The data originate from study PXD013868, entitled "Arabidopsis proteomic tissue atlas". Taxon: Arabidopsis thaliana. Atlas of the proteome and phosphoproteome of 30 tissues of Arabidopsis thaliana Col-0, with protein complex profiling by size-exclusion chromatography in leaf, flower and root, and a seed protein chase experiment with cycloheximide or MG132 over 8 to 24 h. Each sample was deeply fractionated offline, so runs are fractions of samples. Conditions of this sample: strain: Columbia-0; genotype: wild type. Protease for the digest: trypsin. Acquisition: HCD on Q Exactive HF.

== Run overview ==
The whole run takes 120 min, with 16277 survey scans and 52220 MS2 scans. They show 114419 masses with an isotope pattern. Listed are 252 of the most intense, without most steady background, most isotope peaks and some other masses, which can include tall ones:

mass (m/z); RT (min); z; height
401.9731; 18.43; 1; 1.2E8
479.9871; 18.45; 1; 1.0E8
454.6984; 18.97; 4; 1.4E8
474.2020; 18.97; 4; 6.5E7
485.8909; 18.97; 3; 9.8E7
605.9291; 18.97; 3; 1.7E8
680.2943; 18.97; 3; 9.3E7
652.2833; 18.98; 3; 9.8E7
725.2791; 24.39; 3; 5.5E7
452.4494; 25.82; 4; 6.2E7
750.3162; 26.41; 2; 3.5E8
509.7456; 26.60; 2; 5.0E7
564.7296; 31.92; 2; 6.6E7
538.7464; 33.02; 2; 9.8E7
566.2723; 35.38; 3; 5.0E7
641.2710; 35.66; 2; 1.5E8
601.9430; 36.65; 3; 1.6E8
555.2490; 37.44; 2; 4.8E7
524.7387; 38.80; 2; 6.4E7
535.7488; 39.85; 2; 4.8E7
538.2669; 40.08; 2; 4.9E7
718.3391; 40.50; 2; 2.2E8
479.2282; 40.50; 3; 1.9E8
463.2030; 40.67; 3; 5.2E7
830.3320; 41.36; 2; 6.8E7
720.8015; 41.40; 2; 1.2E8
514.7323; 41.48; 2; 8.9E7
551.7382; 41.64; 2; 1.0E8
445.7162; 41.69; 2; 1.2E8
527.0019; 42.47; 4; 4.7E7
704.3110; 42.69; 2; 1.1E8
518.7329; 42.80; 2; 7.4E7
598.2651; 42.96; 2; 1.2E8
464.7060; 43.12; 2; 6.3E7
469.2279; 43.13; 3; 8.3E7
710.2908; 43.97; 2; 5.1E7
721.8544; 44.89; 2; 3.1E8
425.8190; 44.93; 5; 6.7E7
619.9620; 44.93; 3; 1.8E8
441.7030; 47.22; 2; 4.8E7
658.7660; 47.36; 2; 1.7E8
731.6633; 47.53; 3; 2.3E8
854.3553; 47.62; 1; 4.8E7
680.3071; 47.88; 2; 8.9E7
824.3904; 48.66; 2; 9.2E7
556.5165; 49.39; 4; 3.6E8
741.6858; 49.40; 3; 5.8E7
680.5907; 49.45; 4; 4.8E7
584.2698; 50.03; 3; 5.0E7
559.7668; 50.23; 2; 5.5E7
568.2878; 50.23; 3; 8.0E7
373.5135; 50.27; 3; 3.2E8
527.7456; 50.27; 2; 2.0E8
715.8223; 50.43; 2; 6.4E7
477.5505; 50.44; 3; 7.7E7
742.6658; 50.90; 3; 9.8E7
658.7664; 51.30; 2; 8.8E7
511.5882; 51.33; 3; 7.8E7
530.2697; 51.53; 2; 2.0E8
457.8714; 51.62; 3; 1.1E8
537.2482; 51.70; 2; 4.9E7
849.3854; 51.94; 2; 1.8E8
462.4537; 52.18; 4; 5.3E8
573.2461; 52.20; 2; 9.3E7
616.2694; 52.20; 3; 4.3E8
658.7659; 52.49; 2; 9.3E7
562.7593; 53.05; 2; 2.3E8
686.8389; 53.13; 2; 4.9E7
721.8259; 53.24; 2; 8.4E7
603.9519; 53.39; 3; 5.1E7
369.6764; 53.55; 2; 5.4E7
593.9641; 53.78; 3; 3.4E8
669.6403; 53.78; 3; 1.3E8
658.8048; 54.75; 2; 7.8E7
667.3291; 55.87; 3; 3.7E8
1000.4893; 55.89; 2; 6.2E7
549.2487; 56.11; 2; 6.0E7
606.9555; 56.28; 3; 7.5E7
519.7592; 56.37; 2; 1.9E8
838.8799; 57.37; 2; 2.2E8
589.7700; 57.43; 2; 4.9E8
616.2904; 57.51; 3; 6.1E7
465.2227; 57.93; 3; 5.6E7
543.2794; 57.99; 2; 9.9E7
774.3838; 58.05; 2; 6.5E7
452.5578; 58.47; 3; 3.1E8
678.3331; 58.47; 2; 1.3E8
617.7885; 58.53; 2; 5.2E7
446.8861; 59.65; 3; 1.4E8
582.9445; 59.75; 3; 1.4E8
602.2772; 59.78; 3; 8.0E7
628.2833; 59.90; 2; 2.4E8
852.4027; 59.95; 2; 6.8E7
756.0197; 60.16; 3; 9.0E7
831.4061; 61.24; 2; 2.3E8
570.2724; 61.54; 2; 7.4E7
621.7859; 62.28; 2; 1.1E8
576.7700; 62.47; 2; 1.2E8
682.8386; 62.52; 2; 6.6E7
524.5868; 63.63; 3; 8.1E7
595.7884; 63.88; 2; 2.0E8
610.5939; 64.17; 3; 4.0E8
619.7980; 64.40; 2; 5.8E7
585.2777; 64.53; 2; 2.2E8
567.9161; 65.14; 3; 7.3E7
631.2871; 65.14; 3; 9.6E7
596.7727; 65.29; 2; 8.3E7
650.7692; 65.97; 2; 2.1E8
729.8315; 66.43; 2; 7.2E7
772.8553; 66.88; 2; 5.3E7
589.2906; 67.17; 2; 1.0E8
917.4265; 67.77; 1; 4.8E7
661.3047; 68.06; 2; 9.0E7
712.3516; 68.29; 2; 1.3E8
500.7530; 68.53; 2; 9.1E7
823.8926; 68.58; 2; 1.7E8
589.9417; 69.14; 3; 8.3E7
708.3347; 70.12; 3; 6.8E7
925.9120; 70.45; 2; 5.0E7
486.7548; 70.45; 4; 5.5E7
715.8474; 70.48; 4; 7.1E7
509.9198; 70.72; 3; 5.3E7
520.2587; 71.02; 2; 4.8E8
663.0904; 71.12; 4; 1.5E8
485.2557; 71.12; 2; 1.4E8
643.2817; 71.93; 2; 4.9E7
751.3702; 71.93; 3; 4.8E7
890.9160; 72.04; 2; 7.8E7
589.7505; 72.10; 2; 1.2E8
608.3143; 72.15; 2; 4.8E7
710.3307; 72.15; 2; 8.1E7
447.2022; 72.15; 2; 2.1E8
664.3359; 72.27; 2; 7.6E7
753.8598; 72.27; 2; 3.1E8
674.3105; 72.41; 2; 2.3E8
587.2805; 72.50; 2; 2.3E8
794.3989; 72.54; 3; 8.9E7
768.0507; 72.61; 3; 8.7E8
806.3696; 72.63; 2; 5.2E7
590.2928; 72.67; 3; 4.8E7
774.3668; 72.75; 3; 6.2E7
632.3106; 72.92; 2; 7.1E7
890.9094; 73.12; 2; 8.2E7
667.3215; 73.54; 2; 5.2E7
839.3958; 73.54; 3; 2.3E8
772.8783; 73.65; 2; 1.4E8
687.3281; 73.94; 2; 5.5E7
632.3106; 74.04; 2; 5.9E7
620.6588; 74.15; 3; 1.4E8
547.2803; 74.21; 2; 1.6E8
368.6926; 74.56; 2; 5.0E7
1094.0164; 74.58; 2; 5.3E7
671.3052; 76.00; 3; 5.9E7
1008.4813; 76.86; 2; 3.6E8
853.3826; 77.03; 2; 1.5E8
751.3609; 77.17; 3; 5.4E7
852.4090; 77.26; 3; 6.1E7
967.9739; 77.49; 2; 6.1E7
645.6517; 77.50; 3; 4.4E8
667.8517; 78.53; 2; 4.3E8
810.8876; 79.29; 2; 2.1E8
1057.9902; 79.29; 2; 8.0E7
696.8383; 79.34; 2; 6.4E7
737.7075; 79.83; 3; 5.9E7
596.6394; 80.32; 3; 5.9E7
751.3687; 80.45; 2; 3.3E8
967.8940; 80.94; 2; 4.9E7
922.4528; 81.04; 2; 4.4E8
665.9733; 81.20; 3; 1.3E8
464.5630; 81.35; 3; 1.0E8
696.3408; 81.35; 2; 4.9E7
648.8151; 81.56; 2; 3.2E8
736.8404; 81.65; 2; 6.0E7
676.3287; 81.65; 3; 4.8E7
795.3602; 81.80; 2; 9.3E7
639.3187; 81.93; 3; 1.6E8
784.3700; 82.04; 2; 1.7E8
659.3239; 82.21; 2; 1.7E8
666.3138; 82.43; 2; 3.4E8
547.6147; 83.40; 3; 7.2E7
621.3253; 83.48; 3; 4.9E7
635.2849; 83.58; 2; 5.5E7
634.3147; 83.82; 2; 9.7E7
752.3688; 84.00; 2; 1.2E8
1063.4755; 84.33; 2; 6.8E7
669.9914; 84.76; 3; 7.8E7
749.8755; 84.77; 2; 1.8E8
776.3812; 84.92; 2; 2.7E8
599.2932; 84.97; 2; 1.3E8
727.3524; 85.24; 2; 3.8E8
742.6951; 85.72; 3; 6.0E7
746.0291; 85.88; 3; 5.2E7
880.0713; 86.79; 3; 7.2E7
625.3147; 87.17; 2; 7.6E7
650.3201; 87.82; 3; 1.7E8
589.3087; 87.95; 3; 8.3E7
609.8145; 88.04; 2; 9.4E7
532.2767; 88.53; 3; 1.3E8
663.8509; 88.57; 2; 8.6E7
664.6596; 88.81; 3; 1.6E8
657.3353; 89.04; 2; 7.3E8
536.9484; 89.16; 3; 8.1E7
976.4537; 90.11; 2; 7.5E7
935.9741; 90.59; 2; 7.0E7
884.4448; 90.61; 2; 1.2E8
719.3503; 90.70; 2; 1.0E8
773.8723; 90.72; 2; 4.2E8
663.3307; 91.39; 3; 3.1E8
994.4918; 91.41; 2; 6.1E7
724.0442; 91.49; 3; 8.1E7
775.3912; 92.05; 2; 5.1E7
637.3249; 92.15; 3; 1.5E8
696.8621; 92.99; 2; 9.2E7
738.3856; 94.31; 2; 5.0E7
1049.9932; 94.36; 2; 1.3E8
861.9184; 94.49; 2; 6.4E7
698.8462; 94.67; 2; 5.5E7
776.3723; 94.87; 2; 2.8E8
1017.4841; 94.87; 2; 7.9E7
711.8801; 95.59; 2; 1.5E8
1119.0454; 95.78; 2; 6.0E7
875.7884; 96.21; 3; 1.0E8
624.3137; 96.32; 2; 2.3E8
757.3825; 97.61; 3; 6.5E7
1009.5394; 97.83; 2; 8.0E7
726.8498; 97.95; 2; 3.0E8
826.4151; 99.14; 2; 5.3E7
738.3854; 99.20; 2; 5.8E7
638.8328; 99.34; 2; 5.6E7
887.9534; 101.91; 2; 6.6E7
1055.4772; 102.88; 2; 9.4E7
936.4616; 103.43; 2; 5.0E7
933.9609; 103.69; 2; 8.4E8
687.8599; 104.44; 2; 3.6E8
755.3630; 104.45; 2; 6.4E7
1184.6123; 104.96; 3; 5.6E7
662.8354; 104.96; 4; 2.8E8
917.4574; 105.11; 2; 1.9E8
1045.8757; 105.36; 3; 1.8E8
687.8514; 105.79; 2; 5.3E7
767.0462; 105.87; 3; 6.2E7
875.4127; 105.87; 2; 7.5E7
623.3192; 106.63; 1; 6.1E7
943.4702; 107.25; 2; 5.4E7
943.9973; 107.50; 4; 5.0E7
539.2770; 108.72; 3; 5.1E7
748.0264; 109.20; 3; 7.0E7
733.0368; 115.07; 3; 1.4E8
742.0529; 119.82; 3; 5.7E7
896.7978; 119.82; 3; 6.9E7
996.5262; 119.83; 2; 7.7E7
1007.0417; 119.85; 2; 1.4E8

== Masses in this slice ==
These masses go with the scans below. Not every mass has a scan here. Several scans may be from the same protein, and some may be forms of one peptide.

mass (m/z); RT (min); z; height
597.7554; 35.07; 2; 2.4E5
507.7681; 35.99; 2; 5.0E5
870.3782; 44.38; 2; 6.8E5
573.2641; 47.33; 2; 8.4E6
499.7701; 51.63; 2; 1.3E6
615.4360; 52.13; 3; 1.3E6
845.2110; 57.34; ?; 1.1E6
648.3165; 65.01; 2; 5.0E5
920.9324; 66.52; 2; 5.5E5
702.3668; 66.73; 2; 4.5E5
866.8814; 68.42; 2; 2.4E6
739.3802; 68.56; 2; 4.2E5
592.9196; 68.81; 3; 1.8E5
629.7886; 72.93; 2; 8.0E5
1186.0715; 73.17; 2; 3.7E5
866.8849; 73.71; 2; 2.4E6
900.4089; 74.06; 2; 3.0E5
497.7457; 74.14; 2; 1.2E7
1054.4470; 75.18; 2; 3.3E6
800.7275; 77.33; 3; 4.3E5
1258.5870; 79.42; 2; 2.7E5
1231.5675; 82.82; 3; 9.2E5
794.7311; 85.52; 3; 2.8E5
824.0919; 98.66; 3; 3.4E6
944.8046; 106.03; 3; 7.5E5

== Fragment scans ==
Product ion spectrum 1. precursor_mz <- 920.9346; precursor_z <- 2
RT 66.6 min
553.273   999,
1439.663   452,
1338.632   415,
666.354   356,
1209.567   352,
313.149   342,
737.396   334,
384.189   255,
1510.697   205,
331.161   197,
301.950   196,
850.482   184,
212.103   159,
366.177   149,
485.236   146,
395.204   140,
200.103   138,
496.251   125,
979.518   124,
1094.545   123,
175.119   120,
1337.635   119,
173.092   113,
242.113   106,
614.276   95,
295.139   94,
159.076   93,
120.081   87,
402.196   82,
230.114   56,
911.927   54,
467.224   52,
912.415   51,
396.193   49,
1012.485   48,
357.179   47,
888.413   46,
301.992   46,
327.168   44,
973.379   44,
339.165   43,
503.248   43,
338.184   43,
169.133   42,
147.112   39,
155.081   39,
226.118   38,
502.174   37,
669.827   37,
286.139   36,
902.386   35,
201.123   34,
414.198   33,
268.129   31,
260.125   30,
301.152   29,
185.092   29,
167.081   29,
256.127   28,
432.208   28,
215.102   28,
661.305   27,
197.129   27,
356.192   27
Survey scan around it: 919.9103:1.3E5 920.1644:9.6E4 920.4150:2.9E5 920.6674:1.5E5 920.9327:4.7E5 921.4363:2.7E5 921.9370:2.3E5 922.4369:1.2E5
ID: ASATATEDDELAIGTGYR (tentative, 50%); else ASATATEDDELALGTGYR (tentative, 50%)
From: Probable glutamyl endopeptidase, chloroplastic (GEP, Q8VZF3)
Matched peaks, taking the likeliest candidate: y1 175.119 | y2 338.184 | y3 395.204 | y4 496.251 | y5 553.273 | y6 666.354 | y7 737.396 | y8 850.482 | y9 979.518 | y10 1094.545 | y11 1209.567 | y12 1338.632 | y13 1439.663 | y14 1510.697 | b2 159.076 | b3 230.114 | b4 331.161 | b5 402.196 | b6 503.248 | y12-NH3++ 661.305 | b3-H2O 212.103 | b4-H2O 313.149 | b5-H2O 384.189 | b6-H2O 485.236 | b7-H2O 614.276 | b10-H2O 973.379 | precursor-H2O++ 911.927 | precursor-NH3++ 912.415 | int(AT-H2O) 155.081 | int(AT) 173.092 | int(SAT-H2O) 242.113 | int(SAT) 260.125

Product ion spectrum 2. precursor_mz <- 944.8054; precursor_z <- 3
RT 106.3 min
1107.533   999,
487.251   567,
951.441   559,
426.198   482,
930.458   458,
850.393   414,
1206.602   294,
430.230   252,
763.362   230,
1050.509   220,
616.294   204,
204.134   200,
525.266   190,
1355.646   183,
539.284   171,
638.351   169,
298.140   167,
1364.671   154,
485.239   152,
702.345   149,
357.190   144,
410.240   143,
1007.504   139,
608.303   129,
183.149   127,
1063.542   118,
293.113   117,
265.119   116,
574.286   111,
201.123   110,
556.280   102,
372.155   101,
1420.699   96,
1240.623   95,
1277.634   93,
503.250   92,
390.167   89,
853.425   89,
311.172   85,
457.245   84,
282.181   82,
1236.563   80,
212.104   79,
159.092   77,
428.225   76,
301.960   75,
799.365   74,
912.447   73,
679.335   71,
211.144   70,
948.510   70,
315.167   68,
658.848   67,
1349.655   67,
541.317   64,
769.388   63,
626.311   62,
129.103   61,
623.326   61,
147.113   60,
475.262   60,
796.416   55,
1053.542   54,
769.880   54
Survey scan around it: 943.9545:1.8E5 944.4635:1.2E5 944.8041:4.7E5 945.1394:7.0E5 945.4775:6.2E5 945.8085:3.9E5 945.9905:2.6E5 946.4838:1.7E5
ID: EYPIAQDLPNVDISAVGVTSFEGPEGK (confident, 99%)
From: Probable phosphoglucomutase, cytoplasmic 1 (At1g23190, O49299)
Matched peaks: y1 147.113 | y2 204.134 | y4 430.230 | y5 487.251 | y6 616.294 | y7 763.362 | y8 850.393 | y9 951.441 | y10 1050.509 | y11 1107.533 | y12 1206.602 | y13 1277.634 | y14 1364.671 | b2 293.113 | b3 390.167 | b4 503.250 | b5 574.286 | b6 702.345 | b8 930.458 | b11 1240.623 | b12 1355.646 | y1-H2O 129.103 | y3-H2O 315.167 | b3-H2O 372.155 | b4-H2O 485.239 | b5-H2O 556.280 | b7-H2O 799.365 | b8-H2O 912.447 | a2 265.119 | int(PI-CO) 183.149 | int(IS) 201.123 | int(PI) 211.144 | int(PN) 212.104 | int(PIA) 282.181 | int(PNV) 311.172 | int(PIAQ) 410.240 | int(PNVD) 426.198 | int(PIAQD) 525.266 | int(PNVDI) 539.284 | int(PNVDIS) 626.311 | int(PIAQDL) 638.351
Probably mixed in: IGWIALNDPEGVFETTK/2 at m/z 945.49, with b3 357.190 | b5 541.317 | y9 1007.504 | y12 1349.655 | y13 1420.699

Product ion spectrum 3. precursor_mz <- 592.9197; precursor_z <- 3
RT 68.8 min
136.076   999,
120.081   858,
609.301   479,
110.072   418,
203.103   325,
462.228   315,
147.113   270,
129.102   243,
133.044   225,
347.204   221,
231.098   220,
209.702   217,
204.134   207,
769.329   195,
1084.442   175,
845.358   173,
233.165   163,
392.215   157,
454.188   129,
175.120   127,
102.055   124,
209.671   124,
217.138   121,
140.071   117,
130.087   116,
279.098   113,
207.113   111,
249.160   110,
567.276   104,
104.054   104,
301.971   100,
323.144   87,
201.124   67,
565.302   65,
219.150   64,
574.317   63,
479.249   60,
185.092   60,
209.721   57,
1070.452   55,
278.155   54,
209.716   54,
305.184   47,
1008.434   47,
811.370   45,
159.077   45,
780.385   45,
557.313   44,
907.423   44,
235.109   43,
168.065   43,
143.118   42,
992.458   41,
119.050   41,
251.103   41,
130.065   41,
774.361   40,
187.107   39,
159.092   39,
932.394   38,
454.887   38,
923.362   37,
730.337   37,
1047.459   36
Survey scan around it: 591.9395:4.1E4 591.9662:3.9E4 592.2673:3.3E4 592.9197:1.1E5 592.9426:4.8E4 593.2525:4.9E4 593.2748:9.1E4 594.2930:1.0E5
ID: ANHMIYDYC[Carbamidomethyl]FDATR (confident, 99%)
From: Xyloglucan endotransglucosylase/hydrolase protein 9 (XTH9, Q8LDW9)
Matched peaks: y1 175.120 | y3 347.204 | y4 462.228 | y5 609.301 | y6 769.329 | y7 932.394 | b3 323.144 | b4 454.188 | b5 567.276 | b6 730.337 | b7 845.358 | b8 1008.434 | int(YD-CO) 251.103 | int(YD) 279.098 | immonium M 104.054 | immonium H 110.072 | immonium F 120.081 | immonium C(cam) 133.044 | immonium Y 136.076

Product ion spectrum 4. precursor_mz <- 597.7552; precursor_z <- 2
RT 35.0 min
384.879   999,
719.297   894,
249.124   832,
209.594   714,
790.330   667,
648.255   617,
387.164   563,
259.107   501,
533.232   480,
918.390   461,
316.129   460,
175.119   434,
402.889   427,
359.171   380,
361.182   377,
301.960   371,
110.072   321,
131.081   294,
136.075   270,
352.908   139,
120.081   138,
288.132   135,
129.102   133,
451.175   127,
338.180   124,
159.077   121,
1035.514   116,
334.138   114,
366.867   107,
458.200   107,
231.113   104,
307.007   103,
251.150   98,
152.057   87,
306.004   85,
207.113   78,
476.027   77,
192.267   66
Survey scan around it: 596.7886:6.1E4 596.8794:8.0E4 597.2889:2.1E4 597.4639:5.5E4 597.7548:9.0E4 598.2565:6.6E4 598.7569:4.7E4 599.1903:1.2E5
ID: EFGAAADGDADR (confident, 99%)
From: Probable phosphoglucomutase, cytoplasmic 1 (At1g23190, O49299) (or a close relative)
Matched peaks: y1 175.119 | y3 361.182 | y5 533.232 | y6 648.255 | y8 790.330 | y10 918.390 | b3 334.138 | b8 719.297 | b2-H2O 259.107 | b3-H2O 316.129 | b4-H2O 387.164 | b5-H2O 458.200 | a2 249.124 | immonium F 120.081

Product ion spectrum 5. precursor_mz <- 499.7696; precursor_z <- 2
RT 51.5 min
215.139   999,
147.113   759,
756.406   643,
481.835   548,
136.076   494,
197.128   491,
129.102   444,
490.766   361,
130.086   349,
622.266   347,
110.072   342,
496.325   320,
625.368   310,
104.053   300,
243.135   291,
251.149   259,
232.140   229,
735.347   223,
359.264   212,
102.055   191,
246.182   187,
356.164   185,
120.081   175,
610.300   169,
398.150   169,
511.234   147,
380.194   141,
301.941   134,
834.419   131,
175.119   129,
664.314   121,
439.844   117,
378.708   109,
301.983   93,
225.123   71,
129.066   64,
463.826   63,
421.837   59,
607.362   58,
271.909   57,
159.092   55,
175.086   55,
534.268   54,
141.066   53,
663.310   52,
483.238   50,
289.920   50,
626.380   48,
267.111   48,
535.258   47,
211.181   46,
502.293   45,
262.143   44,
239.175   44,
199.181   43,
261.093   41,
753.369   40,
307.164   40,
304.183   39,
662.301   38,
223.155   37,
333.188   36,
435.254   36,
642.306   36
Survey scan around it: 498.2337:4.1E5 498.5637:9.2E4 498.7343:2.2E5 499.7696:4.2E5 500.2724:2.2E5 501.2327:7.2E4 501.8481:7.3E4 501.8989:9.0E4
ID: ELMEHLVK (confident, 99%)
From: Probable phosphoglucomutase, cytoplasmic 1 (At1g23190, O49299)
Matched peaks: y1 147.113 | y2 246.182 | y3 359.264 | y4 496.325 | y5 625.368 | y6 756.406 | y6++ 378.708 | y7++ 435.254 | b2 243.135 | b6 753.369 | y1-H2O 129.102 | y1-NH3 130.086 | y5-H2O 607.362 | y5-H2O++ 304.183 | b2-H2O 225.123 | b3-H2O 356.164 | b5-H2O 622.266 | b6-H2O 735.347 | b7-H2O 834.419 | a1 102.055 | a2 215.139 | precursor-H2O++ 490.766 | int(HL-CO) 223.155 | int(HL) 251.149 | int(ME) 261.093 | int(EH) 267.111 | int(EHL) 380.194 | int(MEH) 398.150 | int(LMEH) 511.234 | immonium M 104.053 | immonium H 110.072

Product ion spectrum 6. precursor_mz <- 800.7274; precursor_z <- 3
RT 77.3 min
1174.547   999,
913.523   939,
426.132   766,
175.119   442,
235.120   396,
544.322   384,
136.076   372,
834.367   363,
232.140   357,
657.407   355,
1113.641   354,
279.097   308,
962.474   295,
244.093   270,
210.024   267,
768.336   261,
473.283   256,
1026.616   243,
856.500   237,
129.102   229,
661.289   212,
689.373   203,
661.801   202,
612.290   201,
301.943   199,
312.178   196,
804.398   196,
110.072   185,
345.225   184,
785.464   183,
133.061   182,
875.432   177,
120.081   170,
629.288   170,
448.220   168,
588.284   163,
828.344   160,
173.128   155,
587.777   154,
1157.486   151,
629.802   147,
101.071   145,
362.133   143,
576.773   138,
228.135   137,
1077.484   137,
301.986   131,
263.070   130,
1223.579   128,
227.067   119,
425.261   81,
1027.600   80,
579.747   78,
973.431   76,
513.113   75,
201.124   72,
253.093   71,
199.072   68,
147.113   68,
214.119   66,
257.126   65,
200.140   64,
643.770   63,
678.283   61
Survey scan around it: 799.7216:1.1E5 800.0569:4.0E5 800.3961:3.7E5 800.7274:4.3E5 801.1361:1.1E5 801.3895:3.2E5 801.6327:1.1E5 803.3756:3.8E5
ID: HPGAGNFM[Oxidation]SNQQSLGAQLAQLGR at M+2 (leaning, 65%); else HPGAGNFM[Oxidation]SNQQ[Deamidated]SLGAQLAQLGR at M+1 (doubtful, 20%); else HPGAGNFM[Oxidation]SN[Deamidated]QQSLGAQLAQLGR at M+1 (doubtful, 10%)
From: Survival protein SurE-like phosphatase/nucleotidase domain-containing protein (At1g72880, A0A178WAH4)
Matched peaks, taking the likeliest candidate: y1 175.119 | y2 232.140 | y3 345.225 | y4 473.283 | y5 544.322 | y6 657.407 | y7 785.464 | y8 856.500 | y9 913.523 | y10 1026.616 | y11 1113.641 | b2 235.120 | b8 828.344 | b11 1157.486 | b13-NH3++ 678.283 | int(GAQ) 257.126 | immonium Q 101.071 | immonium H 110.072 | immonium F 120.081

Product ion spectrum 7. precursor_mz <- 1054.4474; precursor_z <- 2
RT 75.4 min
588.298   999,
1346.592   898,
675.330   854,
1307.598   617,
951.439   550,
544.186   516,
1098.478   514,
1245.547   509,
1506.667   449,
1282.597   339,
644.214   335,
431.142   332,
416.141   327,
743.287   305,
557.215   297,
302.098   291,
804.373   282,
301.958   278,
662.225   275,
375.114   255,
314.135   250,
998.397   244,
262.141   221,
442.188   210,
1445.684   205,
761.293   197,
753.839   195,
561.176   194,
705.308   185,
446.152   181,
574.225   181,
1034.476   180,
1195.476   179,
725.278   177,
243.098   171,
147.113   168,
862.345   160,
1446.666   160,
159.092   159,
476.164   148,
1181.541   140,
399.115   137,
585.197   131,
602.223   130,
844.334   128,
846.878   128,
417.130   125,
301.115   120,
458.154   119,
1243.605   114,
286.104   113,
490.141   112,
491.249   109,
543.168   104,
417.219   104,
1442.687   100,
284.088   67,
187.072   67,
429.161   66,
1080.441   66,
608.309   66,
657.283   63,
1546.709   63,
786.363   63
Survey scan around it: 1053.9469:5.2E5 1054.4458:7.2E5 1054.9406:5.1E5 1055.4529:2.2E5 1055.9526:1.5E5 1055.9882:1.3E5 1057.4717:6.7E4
ID: NGEDWPTLDDM[Oxidation]IC[Carbamidomethyl]QNQR (fairly confident, 90%)
From: a variant or close relative of hypothetical protein (At1g49740, A0A178WA70)
Matched peaks: y3 417.219 | y5 705.308 | y8 1080.441 | y9 1195.476 | y12 1506.667 | y12++ 753.839 | y13++ 846.878 | b3 301.115 | b4 416.141 | b5 602.223 | b3-NH3 284.088 | b4-NH3 399.115 | b5-NH3 585.197 | a5 574.225 | immonium W 159.092
Probably mixed in: ADDGSDTVTFM[Oxidation]FESPTQDK/2 at m/z 1053.95, with y1 147.113 | b2 187.072 | y2 262.141 | b3 302.098 | b5 446.152 | y4 491.249 | b6 561.176 | y5 588.298 | b7 662.225 | y6 675.330 | b8 761.293 | y7 804.373 | b9 862.345 | y8 951.439 | y9 1098.478 | y10 1245.547 | y11 1346.592 | y13 1546.709

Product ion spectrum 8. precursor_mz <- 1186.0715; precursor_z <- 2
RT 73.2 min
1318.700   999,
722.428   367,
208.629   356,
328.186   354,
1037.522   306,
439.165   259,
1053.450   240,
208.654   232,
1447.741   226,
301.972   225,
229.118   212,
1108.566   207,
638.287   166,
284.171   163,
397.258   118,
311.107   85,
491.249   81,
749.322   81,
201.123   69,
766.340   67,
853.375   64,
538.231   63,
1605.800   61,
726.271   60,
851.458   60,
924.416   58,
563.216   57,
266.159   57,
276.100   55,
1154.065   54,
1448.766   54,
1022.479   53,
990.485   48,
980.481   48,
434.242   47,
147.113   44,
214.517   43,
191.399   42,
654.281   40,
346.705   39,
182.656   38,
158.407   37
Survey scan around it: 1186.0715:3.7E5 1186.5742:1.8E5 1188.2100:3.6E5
ID: DIVYM[Oxidation]QSAEPLAGEEPEVLHK (fairly confident, 90%)
From: Probable glutamyl endopeptidase, chloroplastic (GEP, Q8VZF3)
Matched peaks: y1 147.113 | y2 284.171 | y3 397.258 | y6 722.428 | y7 851.458 | y9 1037.522 | y10 1108.566 | y12 1318.700 | y13 1447.741 | y15 1605.800 | y18++ 1022.479 | b2 229.118 | b3 328.186 | b4 491.249 | b5 638.287 | b6 766.340 | b7 853.375 | b8 924.416 | b9 1053.450 | y2-H2O 266.159 | y18-CH4SO++ 990.485 | b6-NH3 749.322 | a2 201.123 | int(M[Oxidation]Q) 276.100 | int(YM[Oxidation]) 311.107 | int(YM[Oxidation]Q) 439.165 | int(VYM[Oxidation]Q) 538.231

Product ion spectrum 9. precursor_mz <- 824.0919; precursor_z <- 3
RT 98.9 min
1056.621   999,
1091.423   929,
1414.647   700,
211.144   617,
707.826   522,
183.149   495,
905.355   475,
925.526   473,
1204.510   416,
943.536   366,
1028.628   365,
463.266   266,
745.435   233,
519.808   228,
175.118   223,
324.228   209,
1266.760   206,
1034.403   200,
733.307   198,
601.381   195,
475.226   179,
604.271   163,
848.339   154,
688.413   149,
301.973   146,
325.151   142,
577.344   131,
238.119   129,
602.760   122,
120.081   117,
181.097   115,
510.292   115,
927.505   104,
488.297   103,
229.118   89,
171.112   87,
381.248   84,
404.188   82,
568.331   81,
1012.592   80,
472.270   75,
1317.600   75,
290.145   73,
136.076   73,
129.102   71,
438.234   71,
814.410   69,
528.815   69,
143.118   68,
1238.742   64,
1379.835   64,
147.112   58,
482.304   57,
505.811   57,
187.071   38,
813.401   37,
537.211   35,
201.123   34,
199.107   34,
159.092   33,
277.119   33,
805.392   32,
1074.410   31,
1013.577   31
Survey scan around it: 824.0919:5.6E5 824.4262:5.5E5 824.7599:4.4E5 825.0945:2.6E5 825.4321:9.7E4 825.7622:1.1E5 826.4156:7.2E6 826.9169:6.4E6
ID: RFAILSGPTIPIIGEGDEEANDR (confident, 99%)
From: Probable glutamyl endopeptidase, chloroplastic (GEP, Q8VZF3)
Matched peaks: y1 175.118 | y2 290.145 | y3 404.188 | y4 475.226 | y4++ 238.119 | y5 604.271 | y6 733.307 | y7 848.339 | y8 905.355 | y9 1034.403 | y10 1091.423 | y11 1204.510 | y11++ 602.760 | y12 1317.600 | y13 1414.647 | y13++ 707.826 | b4 488.297 | b5 601.381 | b6 688.413 | b7 745.435 | b9 943.536 | b9++ 472.270 | b10 1056.621 | b10++ 528.815 | b11++ 577.344 | b12 1266.760 | b13 1379.835 | y10-NH3 1074.410 | y10-H2O++ 537.211 | b9-H2O 925.526 | b9-H2O++ 463.266 | b10-H2O++ 519.808 | b11-H2O++ 568.331 | a10 1028.628 | int(IG-CO) 143.118 | int(IG) 171.112 | int(PT-H2O) 181.097 | int(IP-CO) 183.149 | int(GE) 187.071 | int(PT) 199.107 | int(LS) 201.123 | int(IP) 211.144 | int(IPI) 324.228 | int(PIIG) 381.248 | int(PIIGE) 510.292 | immonium F 120.081

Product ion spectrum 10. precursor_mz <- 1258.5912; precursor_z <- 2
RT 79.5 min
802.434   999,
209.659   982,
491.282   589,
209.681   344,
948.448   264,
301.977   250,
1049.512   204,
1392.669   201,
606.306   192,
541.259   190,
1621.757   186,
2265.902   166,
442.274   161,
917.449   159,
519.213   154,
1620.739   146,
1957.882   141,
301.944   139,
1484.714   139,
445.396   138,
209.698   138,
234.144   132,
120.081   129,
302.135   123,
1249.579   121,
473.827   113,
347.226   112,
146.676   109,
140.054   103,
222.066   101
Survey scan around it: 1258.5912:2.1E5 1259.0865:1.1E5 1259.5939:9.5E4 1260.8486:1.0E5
ID: SDVASVASADEFEYKDPVDGSISK (fairly confident, 90%)
From: Probable phosphoglucomutase, cytoplasmic 1 (At1g23190, O49299)
Matched peaks: y2 234.144 | y3 347.226 | y5 491.282 | y6 606.306 | y8 802.434 | y9 917.449 | y13 1484.714 | y18 1957.882 | b3 302.135 | b6-H2O 541.259 | precursor-H2O++ 1249.579 | immonium F 120.081

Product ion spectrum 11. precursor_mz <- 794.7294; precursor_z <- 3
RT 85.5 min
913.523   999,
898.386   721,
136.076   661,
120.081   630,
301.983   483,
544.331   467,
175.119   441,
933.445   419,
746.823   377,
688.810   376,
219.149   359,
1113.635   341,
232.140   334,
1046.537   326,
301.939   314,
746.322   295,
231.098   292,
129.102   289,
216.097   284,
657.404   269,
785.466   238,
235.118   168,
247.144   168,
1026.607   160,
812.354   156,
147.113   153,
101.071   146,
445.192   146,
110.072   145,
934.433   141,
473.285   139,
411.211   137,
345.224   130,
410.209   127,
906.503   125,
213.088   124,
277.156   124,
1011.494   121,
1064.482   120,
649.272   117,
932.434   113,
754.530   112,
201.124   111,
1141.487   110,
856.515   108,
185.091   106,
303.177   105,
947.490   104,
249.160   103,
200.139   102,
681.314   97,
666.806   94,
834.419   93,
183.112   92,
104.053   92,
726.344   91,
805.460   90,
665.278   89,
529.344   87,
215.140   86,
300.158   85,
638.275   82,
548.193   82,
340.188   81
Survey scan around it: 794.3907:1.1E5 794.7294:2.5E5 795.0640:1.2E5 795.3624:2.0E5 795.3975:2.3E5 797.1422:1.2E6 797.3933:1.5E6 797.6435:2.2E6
ID: HPGAGNFMSNQQSLGAQLAQLGR (confident, 99%)
From: Survival protein SurE-like phosphatase/nucleotidase domain-containing protein (At1g72880, A0A178WAH4)
Matched peaks: y1 175.119 | y2 232.140 | y3 345.224 | y4 473.285 | y5 544.331 | y6 657.404 | y7 785.466 | y8 856.515 | y9 913.523 | y10 1026.607 | y11 1113.635 | b2 235.118 | b7 681.314 | b8 812.354 | b11 1141.487 | immonium Q 101.071 | immonium M 104.053 | immonium H 110.072 | immonium F 120.081

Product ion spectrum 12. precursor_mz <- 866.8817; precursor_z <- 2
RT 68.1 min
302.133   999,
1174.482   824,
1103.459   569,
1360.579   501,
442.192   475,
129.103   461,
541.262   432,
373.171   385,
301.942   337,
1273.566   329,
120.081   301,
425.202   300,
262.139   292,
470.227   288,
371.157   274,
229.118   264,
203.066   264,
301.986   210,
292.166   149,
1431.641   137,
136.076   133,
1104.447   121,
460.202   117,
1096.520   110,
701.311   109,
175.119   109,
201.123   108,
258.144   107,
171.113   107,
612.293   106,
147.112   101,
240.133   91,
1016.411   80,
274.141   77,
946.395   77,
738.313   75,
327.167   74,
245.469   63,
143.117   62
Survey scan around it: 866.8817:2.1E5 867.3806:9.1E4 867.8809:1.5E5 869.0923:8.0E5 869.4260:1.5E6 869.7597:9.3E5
Compared with scan 10, the neutral mass is about 783.42 Da lighter. The peaks in common include scan 10's b3. Moved by the same mass: that scan's y13 to 701.311 (y5 here), y18 to 1174.482 (y10 here).
ID: SDVASVASADEFEYKD (confident, 99%)
From: Probable phosphoglucomutase, cytoplasmic 1 (At1g23190, O49299)
Matched peaks: y2 262.139 | y3 425.202 | y5 701.311 | y8 1016.411 | y9 1103.459 | y10 1174.482 | y11 1273.566 | y12 1360.579 | y13 1431.641 | b2 203.066 | b3 302.133 | b4 373.171 | b5 460.202 | b5-H2O 442.192 | b6-H2O 541.262 | b7-H2O 612.293 | a3 274.141 | int(VA-CO) 143.117 | int(VA) 171.113 | int(VAS-H2O) 240.133 | int(VAS) 258.144 | int(YK) 292.166 | immonium F 120.081 | immonium Y 136.076

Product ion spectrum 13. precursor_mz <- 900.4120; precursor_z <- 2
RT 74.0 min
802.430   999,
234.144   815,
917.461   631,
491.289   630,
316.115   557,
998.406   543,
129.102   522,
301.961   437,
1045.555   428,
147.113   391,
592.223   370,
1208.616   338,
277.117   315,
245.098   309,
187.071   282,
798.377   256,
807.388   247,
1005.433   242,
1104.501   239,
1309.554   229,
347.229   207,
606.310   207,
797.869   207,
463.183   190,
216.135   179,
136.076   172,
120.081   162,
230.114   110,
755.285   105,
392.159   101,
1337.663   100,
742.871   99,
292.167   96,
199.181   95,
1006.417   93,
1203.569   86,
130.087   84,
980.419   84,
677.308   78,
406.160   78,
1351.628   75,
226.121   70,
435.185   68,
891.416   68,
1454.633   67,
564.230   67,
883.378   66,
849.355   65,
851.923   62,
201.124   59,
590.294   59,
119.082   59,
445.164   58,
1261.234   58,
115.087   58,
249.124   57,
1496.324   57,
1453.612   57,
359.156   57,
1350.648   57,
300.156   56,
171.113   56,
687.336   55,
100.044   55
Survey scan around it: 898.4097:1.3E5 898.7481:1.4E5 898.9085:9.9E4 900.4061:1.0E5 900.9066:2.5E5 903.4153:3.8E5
Relative to scan 10, the neutral mass is about 716.36 Da lighter. The peaks in common include scan 10's y2, y3, y5, y6, y8 and y9.
ID: ADEFEYKDPVDGSISK (fairly confident, 90%)
From: Probable phosphoglucomutase, cytoplasmic 1 (At1g23190, O49299)
Matched peaks: y1 147.113 | y2 234.144 | y3 347.229 | y5 491.289 | y6 606.310 | y8 802.430 | y9 917.461 | y10 1045.555 | y11 1208.616 | y12 1337.663 | y13++ 742.871 | y14++ 807.388 | b2 187.071 | b3 316.115 | b4 463.183 | b5 592.223 | b6 755.285 | b7 883.378 | b8 998.406 | b11 1309.554 | b13 1453.612 | y1-H2O 129.102 | y1-NH3 130.087 | y2-H2O 216.135 | y14-H2O++ 798.377 | a4 435.185 | a5 564.230 | precursor-H2O++ 891.416 | int(SI) 201.124 | int(EF-CO) 249.124 | int(EF) 277.117 | int(YK) 292.167 | int(VDGS) 359.156 | int(EFE) 406.160 | immonium F 120.081 | immonium Y 136.076

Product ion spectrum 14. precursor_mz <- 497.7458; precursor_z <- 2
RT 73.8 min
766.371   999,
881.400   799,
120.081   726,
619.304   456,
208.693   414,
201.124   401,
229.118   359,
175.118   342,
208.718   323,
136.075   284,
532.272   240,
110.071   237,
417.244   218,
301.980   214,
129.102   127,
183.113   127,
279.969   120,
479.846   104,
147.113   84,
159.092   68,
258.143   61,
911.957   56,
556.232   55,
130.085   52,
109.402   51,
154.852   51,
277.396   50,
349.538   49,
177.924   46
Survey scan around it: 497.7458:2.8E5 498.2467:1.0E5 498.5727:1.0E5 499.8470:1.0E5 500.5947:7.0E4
ID: IDFSDLER (confident, 99%)
From: Transmembrane protein, (DUF1191) (Q8L9G2)
Matched peaks: y1 175.118 | y3 417.244 | y4 532.272 | y5 619.304 | y6 766.371 | y7 881.400 | b2 229.118 | a2 201.124 | immonium F 120.081

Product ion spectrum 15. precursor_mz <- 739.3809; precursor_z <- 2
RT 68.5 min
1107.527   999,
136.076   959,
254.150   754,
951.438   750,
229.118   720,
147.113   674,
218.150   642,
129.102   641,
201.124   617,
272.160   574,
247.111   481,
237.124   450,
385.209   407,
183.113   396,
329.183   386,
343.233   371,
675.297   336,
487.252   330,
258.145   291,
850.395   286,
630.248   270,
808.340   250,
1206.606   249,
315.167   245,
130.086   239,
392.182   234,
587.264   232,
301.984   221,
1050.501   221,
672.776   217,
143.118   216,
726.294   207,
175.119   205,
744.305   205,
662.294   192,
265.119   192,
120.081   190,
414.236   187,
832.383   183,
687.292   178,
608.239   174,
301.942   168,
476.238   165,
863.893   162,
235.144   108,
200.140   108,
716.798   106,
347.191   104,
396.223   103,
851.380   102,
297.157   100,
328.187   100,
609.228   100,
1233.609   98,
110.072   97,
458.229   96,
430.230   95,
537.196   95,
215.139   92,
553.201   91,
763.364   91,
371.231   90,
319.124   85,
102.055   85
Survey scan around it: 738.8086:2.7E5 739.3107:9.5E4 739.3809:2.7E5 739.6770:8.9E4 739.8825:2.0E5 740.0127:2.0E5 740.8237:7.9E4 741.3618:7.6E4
Against scan 2, the neutral mass is about 1354.65 Da lighter. The peaks in common include scan 2's y1, y4, y5, y7, y8, y9, y11 and y12.
ID: ISAVGVTSFEGPEGK (confident, 99%)
From: Probable phosphoglucomutase, cytoplasmic 1 (At1g23190, O49299)
Matched peaks: y1 147.113 | y4 430.230 | y5 487.252 | y7 763.364 | y8 850.395 | y9 951.438 | y11 1107.527 | y12 1206.606 | b2 201.124 | b3 272.160 | b4 371.231 | y1-H2O 129.102 | y1-NH3 130.086 | y3-H2O 315.167 | y8-H2O 832.383 | b2-H2O 183.113 | b3-H2O 254.150 | a4 343.233 | int(SAV) 258.145 | immonium E 102.055 | immonium F 120.081

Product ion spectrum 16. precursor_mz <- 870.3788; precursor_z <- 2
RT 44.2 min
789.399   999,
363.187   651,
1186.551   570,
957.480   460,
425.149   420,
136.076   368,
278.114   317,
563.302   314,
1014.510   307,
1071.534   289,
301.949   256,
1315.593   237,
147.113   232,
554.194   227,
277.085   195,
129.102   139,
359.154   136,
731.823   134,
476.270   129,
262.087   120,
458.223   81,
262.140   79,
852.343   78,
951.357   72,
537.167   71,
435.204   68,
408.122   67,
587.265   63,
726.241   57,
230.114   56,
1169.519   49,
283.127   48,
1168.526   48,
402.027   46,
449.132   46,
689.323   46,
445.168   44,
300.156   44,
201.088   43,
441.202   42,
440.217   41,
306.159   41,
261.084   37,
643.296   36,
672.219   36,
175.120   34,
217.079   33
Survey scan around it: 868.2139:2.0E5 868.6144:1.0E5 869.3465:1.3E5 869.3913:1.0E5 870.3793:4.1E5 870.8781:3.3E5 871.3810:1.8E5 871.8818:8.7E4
ID: YNM[Oxidation]EN[Deamidated]GGPAPESITDK (confident, 99%)
From: Probable phosphoglucomutase, cytoplasmic 1 (At1g23190, O49299) (or a close relative)
Matched peaks: y1 147.113 | y2 262.140 | y3 363.187 | y4 476.270 | y5 563.302 | y7 789.399 | y9 957.480 | y10 1014.510 | y11 1071.534 | y12 1186.551 | y13 1315.593 | y14++ 731.823 | b2 278.114 | b3 425.149 | b4 554.194 | b6 726.241 | b9 951.357 | y1-H2O 129.102 | y12-NH3 1169.519 | b2-NH3 261.084 | b3-NH3 408.122 | b4-NH3 537.167 | int(NM[Oxidation]) 262.087 | int(M[Oxidation]E) 277.085 | int(M[Oxidation]EN[Deamidated]G) 449.132 | int(PESITD) 643.296 | immonium Y 136.076

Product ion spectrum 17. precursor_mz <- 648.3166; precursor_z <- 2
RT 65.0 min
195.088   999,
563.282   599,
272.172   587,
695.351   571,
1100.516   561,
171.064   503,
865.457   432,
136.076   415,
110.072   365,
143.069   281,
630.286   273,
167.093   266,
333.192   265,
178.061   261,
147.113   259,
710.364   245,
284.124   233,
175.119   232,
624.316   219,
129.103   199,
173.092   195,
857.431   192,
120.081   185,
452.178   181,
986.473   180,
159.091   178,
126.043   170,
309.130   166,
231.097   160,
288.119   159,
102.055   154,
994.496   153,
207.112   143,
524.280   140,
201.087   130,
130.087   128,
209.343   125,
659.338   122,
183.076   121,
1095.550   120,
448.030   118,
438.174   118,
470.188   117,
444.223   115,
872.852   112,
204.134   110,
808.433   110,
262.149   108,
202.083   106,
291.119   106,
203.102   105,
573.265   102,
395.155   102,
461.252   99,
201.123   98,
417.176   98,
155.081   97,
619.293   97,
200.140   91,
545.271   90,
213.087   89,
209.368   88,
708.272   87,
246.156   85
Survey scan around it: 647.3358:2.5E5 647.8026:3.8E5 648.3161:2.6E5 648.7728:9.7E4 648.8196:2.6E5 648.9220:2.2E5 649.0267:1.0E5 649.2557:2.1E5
ID: EATEGIAYQWK (confident, 99%)
From: hypothetical protein (At1g49740, A0A178WA70)
Matched peaks: y1 147.113 | y2 333.192 | y3 461.252 | y4 624.316 | y5 695.351 | y6 808.433 | y7 865.457 | y8 994.496 | y9 1095.550 | b2 201.087 | y1-H2O 129.103 | y1-NH3 130.087 | y3-NH3 444.223 | b2-H2O 183.076 | b3-H2O 284.124 | b5-H2O 470.188 | a1 102.055 | a2 173.092 | int(TEG) 288.119 | immonium Y 136.076 | immonium W 159.091

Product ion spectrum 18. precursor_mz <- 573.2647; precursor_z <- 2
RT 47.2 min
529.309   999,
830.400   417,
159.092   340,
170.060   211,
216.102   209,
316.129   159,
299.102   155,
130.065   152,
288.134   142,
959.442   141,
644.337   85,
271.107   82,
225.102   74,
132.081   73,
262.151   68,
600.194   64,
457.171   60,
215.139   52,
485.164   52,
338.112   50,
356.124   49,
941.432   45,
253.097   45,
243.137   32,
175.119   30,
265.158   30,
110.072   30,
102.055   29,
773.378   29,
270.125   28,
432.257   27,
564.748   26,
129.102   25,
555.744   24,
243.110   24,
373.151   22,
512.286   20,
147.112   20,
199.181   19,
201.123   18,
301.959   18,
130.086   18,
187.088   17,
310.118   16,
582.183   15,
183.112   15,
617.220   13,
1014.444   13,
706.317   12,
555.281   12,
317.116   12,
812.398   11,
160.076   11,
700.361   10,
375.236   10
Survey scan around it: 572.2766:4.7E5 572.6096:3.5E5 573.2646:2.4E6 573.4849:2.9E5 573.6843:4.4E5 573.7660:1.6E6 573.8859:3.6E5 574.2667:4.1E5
ID: WEGEDPGISR (confident, 99%)
From: Protein EMSY-LIKE 3 (EML3, F4K2F0)
Matched peaks: y1 175.119 | y2 262.151 | y3 375.236 | y4 432.257 | y5 529.309 | y5++ 265.158 | y6 644.337 | y7 773.378 | y8 830.400 | y9 959.442 | b2 316.129 | b3 373.151 | b5 617.220 | y5-NH3 512.286 | y9-H2O 941.432 | a2 288.134 | precursor-NH3++ 564.748 | int(IS-H2O) 183.112 | int(IS) 201.123 | immonium E 102.055 | immonium W 159.092

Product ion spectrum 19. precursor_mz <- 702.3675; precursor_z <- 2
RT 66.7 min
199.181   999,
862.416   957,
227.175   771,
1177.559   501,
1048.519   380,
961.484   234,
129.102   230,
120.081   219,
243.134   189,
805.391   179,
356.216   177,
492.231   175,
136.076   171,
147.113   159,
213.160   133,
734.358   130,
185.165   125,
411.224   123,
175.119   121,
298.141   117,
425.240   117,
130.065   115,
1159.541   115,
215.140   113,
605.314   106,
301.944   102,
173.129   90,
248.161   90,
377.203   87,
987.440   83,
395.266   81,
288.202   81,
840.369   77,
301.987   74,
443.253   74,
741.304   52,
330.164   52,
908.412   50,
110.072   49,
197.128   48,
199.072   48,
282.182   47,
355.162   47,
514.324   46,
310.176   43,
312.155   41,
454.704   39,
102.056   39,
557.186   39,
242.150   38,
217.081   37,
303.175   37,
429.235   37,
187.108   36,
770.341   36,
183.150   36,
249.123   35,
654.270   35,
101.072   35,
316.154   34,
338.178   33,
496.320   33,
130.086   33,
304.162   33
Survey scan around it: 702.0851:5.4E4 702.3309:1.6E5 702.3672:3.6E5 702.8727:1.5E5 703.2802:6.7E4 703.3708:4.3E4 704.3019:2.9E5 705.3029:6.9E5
ID: ILESVGAEIDETK (confident, 99%)
From: Large ribosomal subunit protein P2x (RPP2C, Q9LH85)
Matched peaks: y1 147.113 | y2 248.161 | y3 377.203 | y4 492.231 | y5 605.314 | y6 734.358 | y7 805.391 | y8 862.416 | y9 961.484 | y10 1048.519 | y11 1177.559 | b2 227.175 | b3 356.216 | b4 443.253 | y1-H2O 129.102 | y1-NH3 130.086 | y11-H2O 1159.541 | b4-H2O 425.240 | a2 199.181 | int(SV) 187.108 | int(ES-H2O) 199.072 | int(LE-CO) 215.140 | int(ES) 217.081 | int(LE) 243.134 | int(LES-H2O) 312.155 | int(LES) 330.164 | int(LESV) 429.235 | immonium E 102.056

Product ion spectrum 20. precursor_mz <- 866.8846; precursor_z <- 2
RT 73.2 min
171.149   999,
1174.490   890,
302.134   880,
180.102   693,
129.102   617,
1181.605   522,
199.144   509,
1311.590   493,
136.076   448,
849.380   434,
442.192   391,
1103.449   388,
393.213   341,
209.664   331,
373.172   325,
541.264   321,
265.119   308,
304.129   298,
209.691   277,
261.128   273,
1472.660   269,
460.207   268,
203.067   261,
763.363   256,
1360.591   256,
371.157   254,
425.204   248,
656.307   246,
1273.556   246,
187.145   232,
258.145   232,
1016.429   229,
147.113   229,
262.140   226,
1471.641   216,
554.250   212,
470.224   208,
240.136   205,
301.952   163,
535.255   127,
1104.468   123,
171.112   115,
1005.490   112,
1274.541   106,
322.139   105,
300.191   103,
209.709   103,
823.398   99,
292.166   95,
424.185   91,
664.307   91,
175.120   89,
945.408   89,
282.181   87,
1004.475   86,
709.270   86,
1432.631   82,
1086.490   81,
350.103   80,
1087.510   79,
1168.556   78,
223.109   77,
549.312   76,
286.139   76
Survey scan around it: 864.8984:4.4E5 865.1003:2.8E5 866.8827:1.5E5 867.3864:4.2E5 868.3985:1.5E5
The same precursor as scan 12, but 5 min later. Shared peaks include that scan's b5, y2, y3, y8, y9, y10, y11 and y12.
ID: SDVASVASADEFEYKD (confident, 99%)
From: Probable phosphoglucomutase, cytoplasmic 1 (At1g23190, O49299)
Matched peaks: y2 262.140 | y3 425.204 | y4 554.250 | y8 1016.429 | y9 1103.449 | y10 1174.490 | y11 1273.556 | y12 1360.591 | b2 203.067 | b3 302.134 | b4 373.172 | b5 460.207 | b14 1471.641 | b5-H2O 442.192 | b6-H2O 541.264 | int(VAS-H2O) 240.136 | int(VAS) 258.145 | int(DVA) 286.139 | immonium Y 136.076

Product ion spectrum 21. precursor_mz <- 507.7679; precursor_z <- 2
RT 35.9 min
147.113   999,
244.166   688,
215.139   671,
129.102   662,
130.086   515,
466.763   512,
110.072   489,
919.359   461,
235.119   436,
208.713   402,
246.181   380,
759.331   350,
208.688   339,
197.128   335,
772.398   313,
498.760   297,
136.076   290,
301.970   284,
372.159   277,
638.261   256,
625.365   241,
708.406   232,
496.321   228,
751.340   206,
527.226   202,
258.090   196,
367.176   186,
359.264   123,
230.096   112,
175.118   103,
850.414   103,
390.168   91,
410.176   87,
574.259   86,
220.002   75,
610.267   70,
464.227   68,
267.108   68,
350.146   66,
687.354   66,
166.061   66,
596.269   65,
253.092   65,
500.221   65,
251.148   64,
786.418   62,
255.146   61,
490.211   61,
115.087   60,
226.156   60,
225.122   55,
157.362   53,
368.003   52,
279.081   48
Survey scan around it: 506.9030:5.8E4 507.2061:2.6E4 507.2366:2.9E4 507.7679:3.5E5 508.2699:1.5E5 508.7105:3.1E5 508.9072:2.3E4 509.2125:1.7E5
Compared with scan 5, the neutral mass is about 16.00 Da heavier. Shared peaks include scan 5's y1, y2, y3, y4 and y5. Shifted by that mass: that scan's y6 to 772.398.
ID: ELM[Oxidation]EHLVK (confident, 99%)
From: Probable phosphoglucomutase, cytoplasmic 1 (At1g23190, O49299)
Matched peaks: y1 147.113 | y2 246.181 | y3 359.264 | y4 496.321 | y5 625.365 | y6 772.398 | b3 390.168 | y1-H2O 129.102 | y1-NH3 130.086 | y6-CH4SO 708.406 | b2-H2O 225.122 | b3-H2O 372.159 | b5-H2O 638.261 | b6-H2O 751.340 | b7-H2O 850.414 | a2 215.139 | precursor-H2O++ 498.760 | int(HL) 251.148 | int(EH) 267.108 | int(LM[Oxidation]EH) 527.226 | immonium H 110.072

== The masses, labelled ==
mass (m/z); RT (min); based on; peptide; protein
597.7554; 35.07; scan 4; EFGAAADGDADR; At1g23190 (or a close relative)
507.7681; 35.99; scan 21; ELM[Oxidation]EHLVK; At1g23190
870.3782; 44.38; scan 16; YNM[Oxidation]EN[Deamidated]GGPAPESITDK; At1g23190 (or a close relative)
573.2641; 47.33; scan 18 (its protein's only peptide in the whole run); WEGEDPGISR; EML3 (rests on one peptide)
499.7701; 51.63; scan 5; ELMEHLVK; At1g23190
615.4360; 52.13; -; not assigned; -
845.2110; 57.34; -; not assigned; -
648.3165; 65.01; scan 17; EATEGIAYQWK; hypothetical protein (A0A178WA70)
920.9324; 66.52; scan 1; ASATATEDDELAIGTGYR (I or L uncertain); GEP
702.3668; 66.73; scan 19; ILESVGAEIDETK; RPP2C
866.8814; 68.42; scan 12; SDVASVASADEFEYKD; At1g23190
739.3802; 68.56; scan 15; ISAVGVTSFEGPEGK; At1g23190
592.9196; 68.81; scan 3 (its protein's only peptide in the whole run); ANHMIYDYC[Carbamidomethyl]FDATR; XTH9 (rests on one peptide)
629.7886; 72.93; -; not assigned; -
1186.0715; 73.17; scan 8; DIVYM[Oxidation]QSAEPLAGEEPEVLHK; GEP
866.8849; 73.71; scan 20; SDVASVASADEFEYKD; At1g23190
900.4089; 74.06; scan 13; ADEFEYKDPVDGSISK; At1g23190
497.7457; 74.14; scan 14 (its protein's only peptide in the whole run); IDFSDLER; Transmembrane protein, (DUF1191) (Q8L9G2) (rests on one peptide)
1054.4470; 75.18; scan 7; NGEDWPTLDDM[Oxidation]IC[Carbamidomethyl]QNQR; a variant or close relative of hypothetical protein (A0A178WA70)
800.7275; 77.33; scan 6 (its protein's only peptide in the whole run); HPGAGNFM[Oxidation]SNQQSLGAQLAQLGR at M+2 (uncertain); Survival protein SurE-like phosphatase/nucleotidase domain-containing protein (A0A178WAH4) (rests on one peptide)
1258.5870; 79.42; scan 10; SDVASVASADEFEYKDPVDGSISK; At1g23190
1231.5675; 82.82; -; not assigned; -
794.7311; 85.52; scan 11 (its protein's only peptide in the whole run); HPGAGNFMSNQQSLGAQLAQLGR; Survival protein SurE-like phosphatase/nucleotidase domain-containing protein (A0A178WAH4) (rests on one peptide)
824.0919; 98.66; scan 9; RFAILSGPTIPIIGEGDEEANDR; GEP
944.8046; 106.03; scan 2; EYPIAQDLPNVDISAVGVTSFEGPEGK; At1g23190

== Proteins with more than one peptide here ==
- Scans 1, 8 and 9: 3 peptides of Probable glutamyl endopeptidase, chloroplastic (GEP, Q8VZF3). These scans cover residues 94-111, 446-466 and 725-747 of its 960 residues.
- Scans 2, 4, 5, 10, 12, 13, 15, 16, 20 and 21: 8 peptides of Probable phosphoglucomutase, cytoplasmic 1 (At1g23190, O49299). These scans cover residues 137-152, 162-188, 293-304, 460-467 and 484-507 of its 583 residues. 2 of the peptides could also come from a close relative.
- Scans 7 and 17: 2 peptides of hypothetical protein (At1g49740, A0A178WA70) or of its close relatives.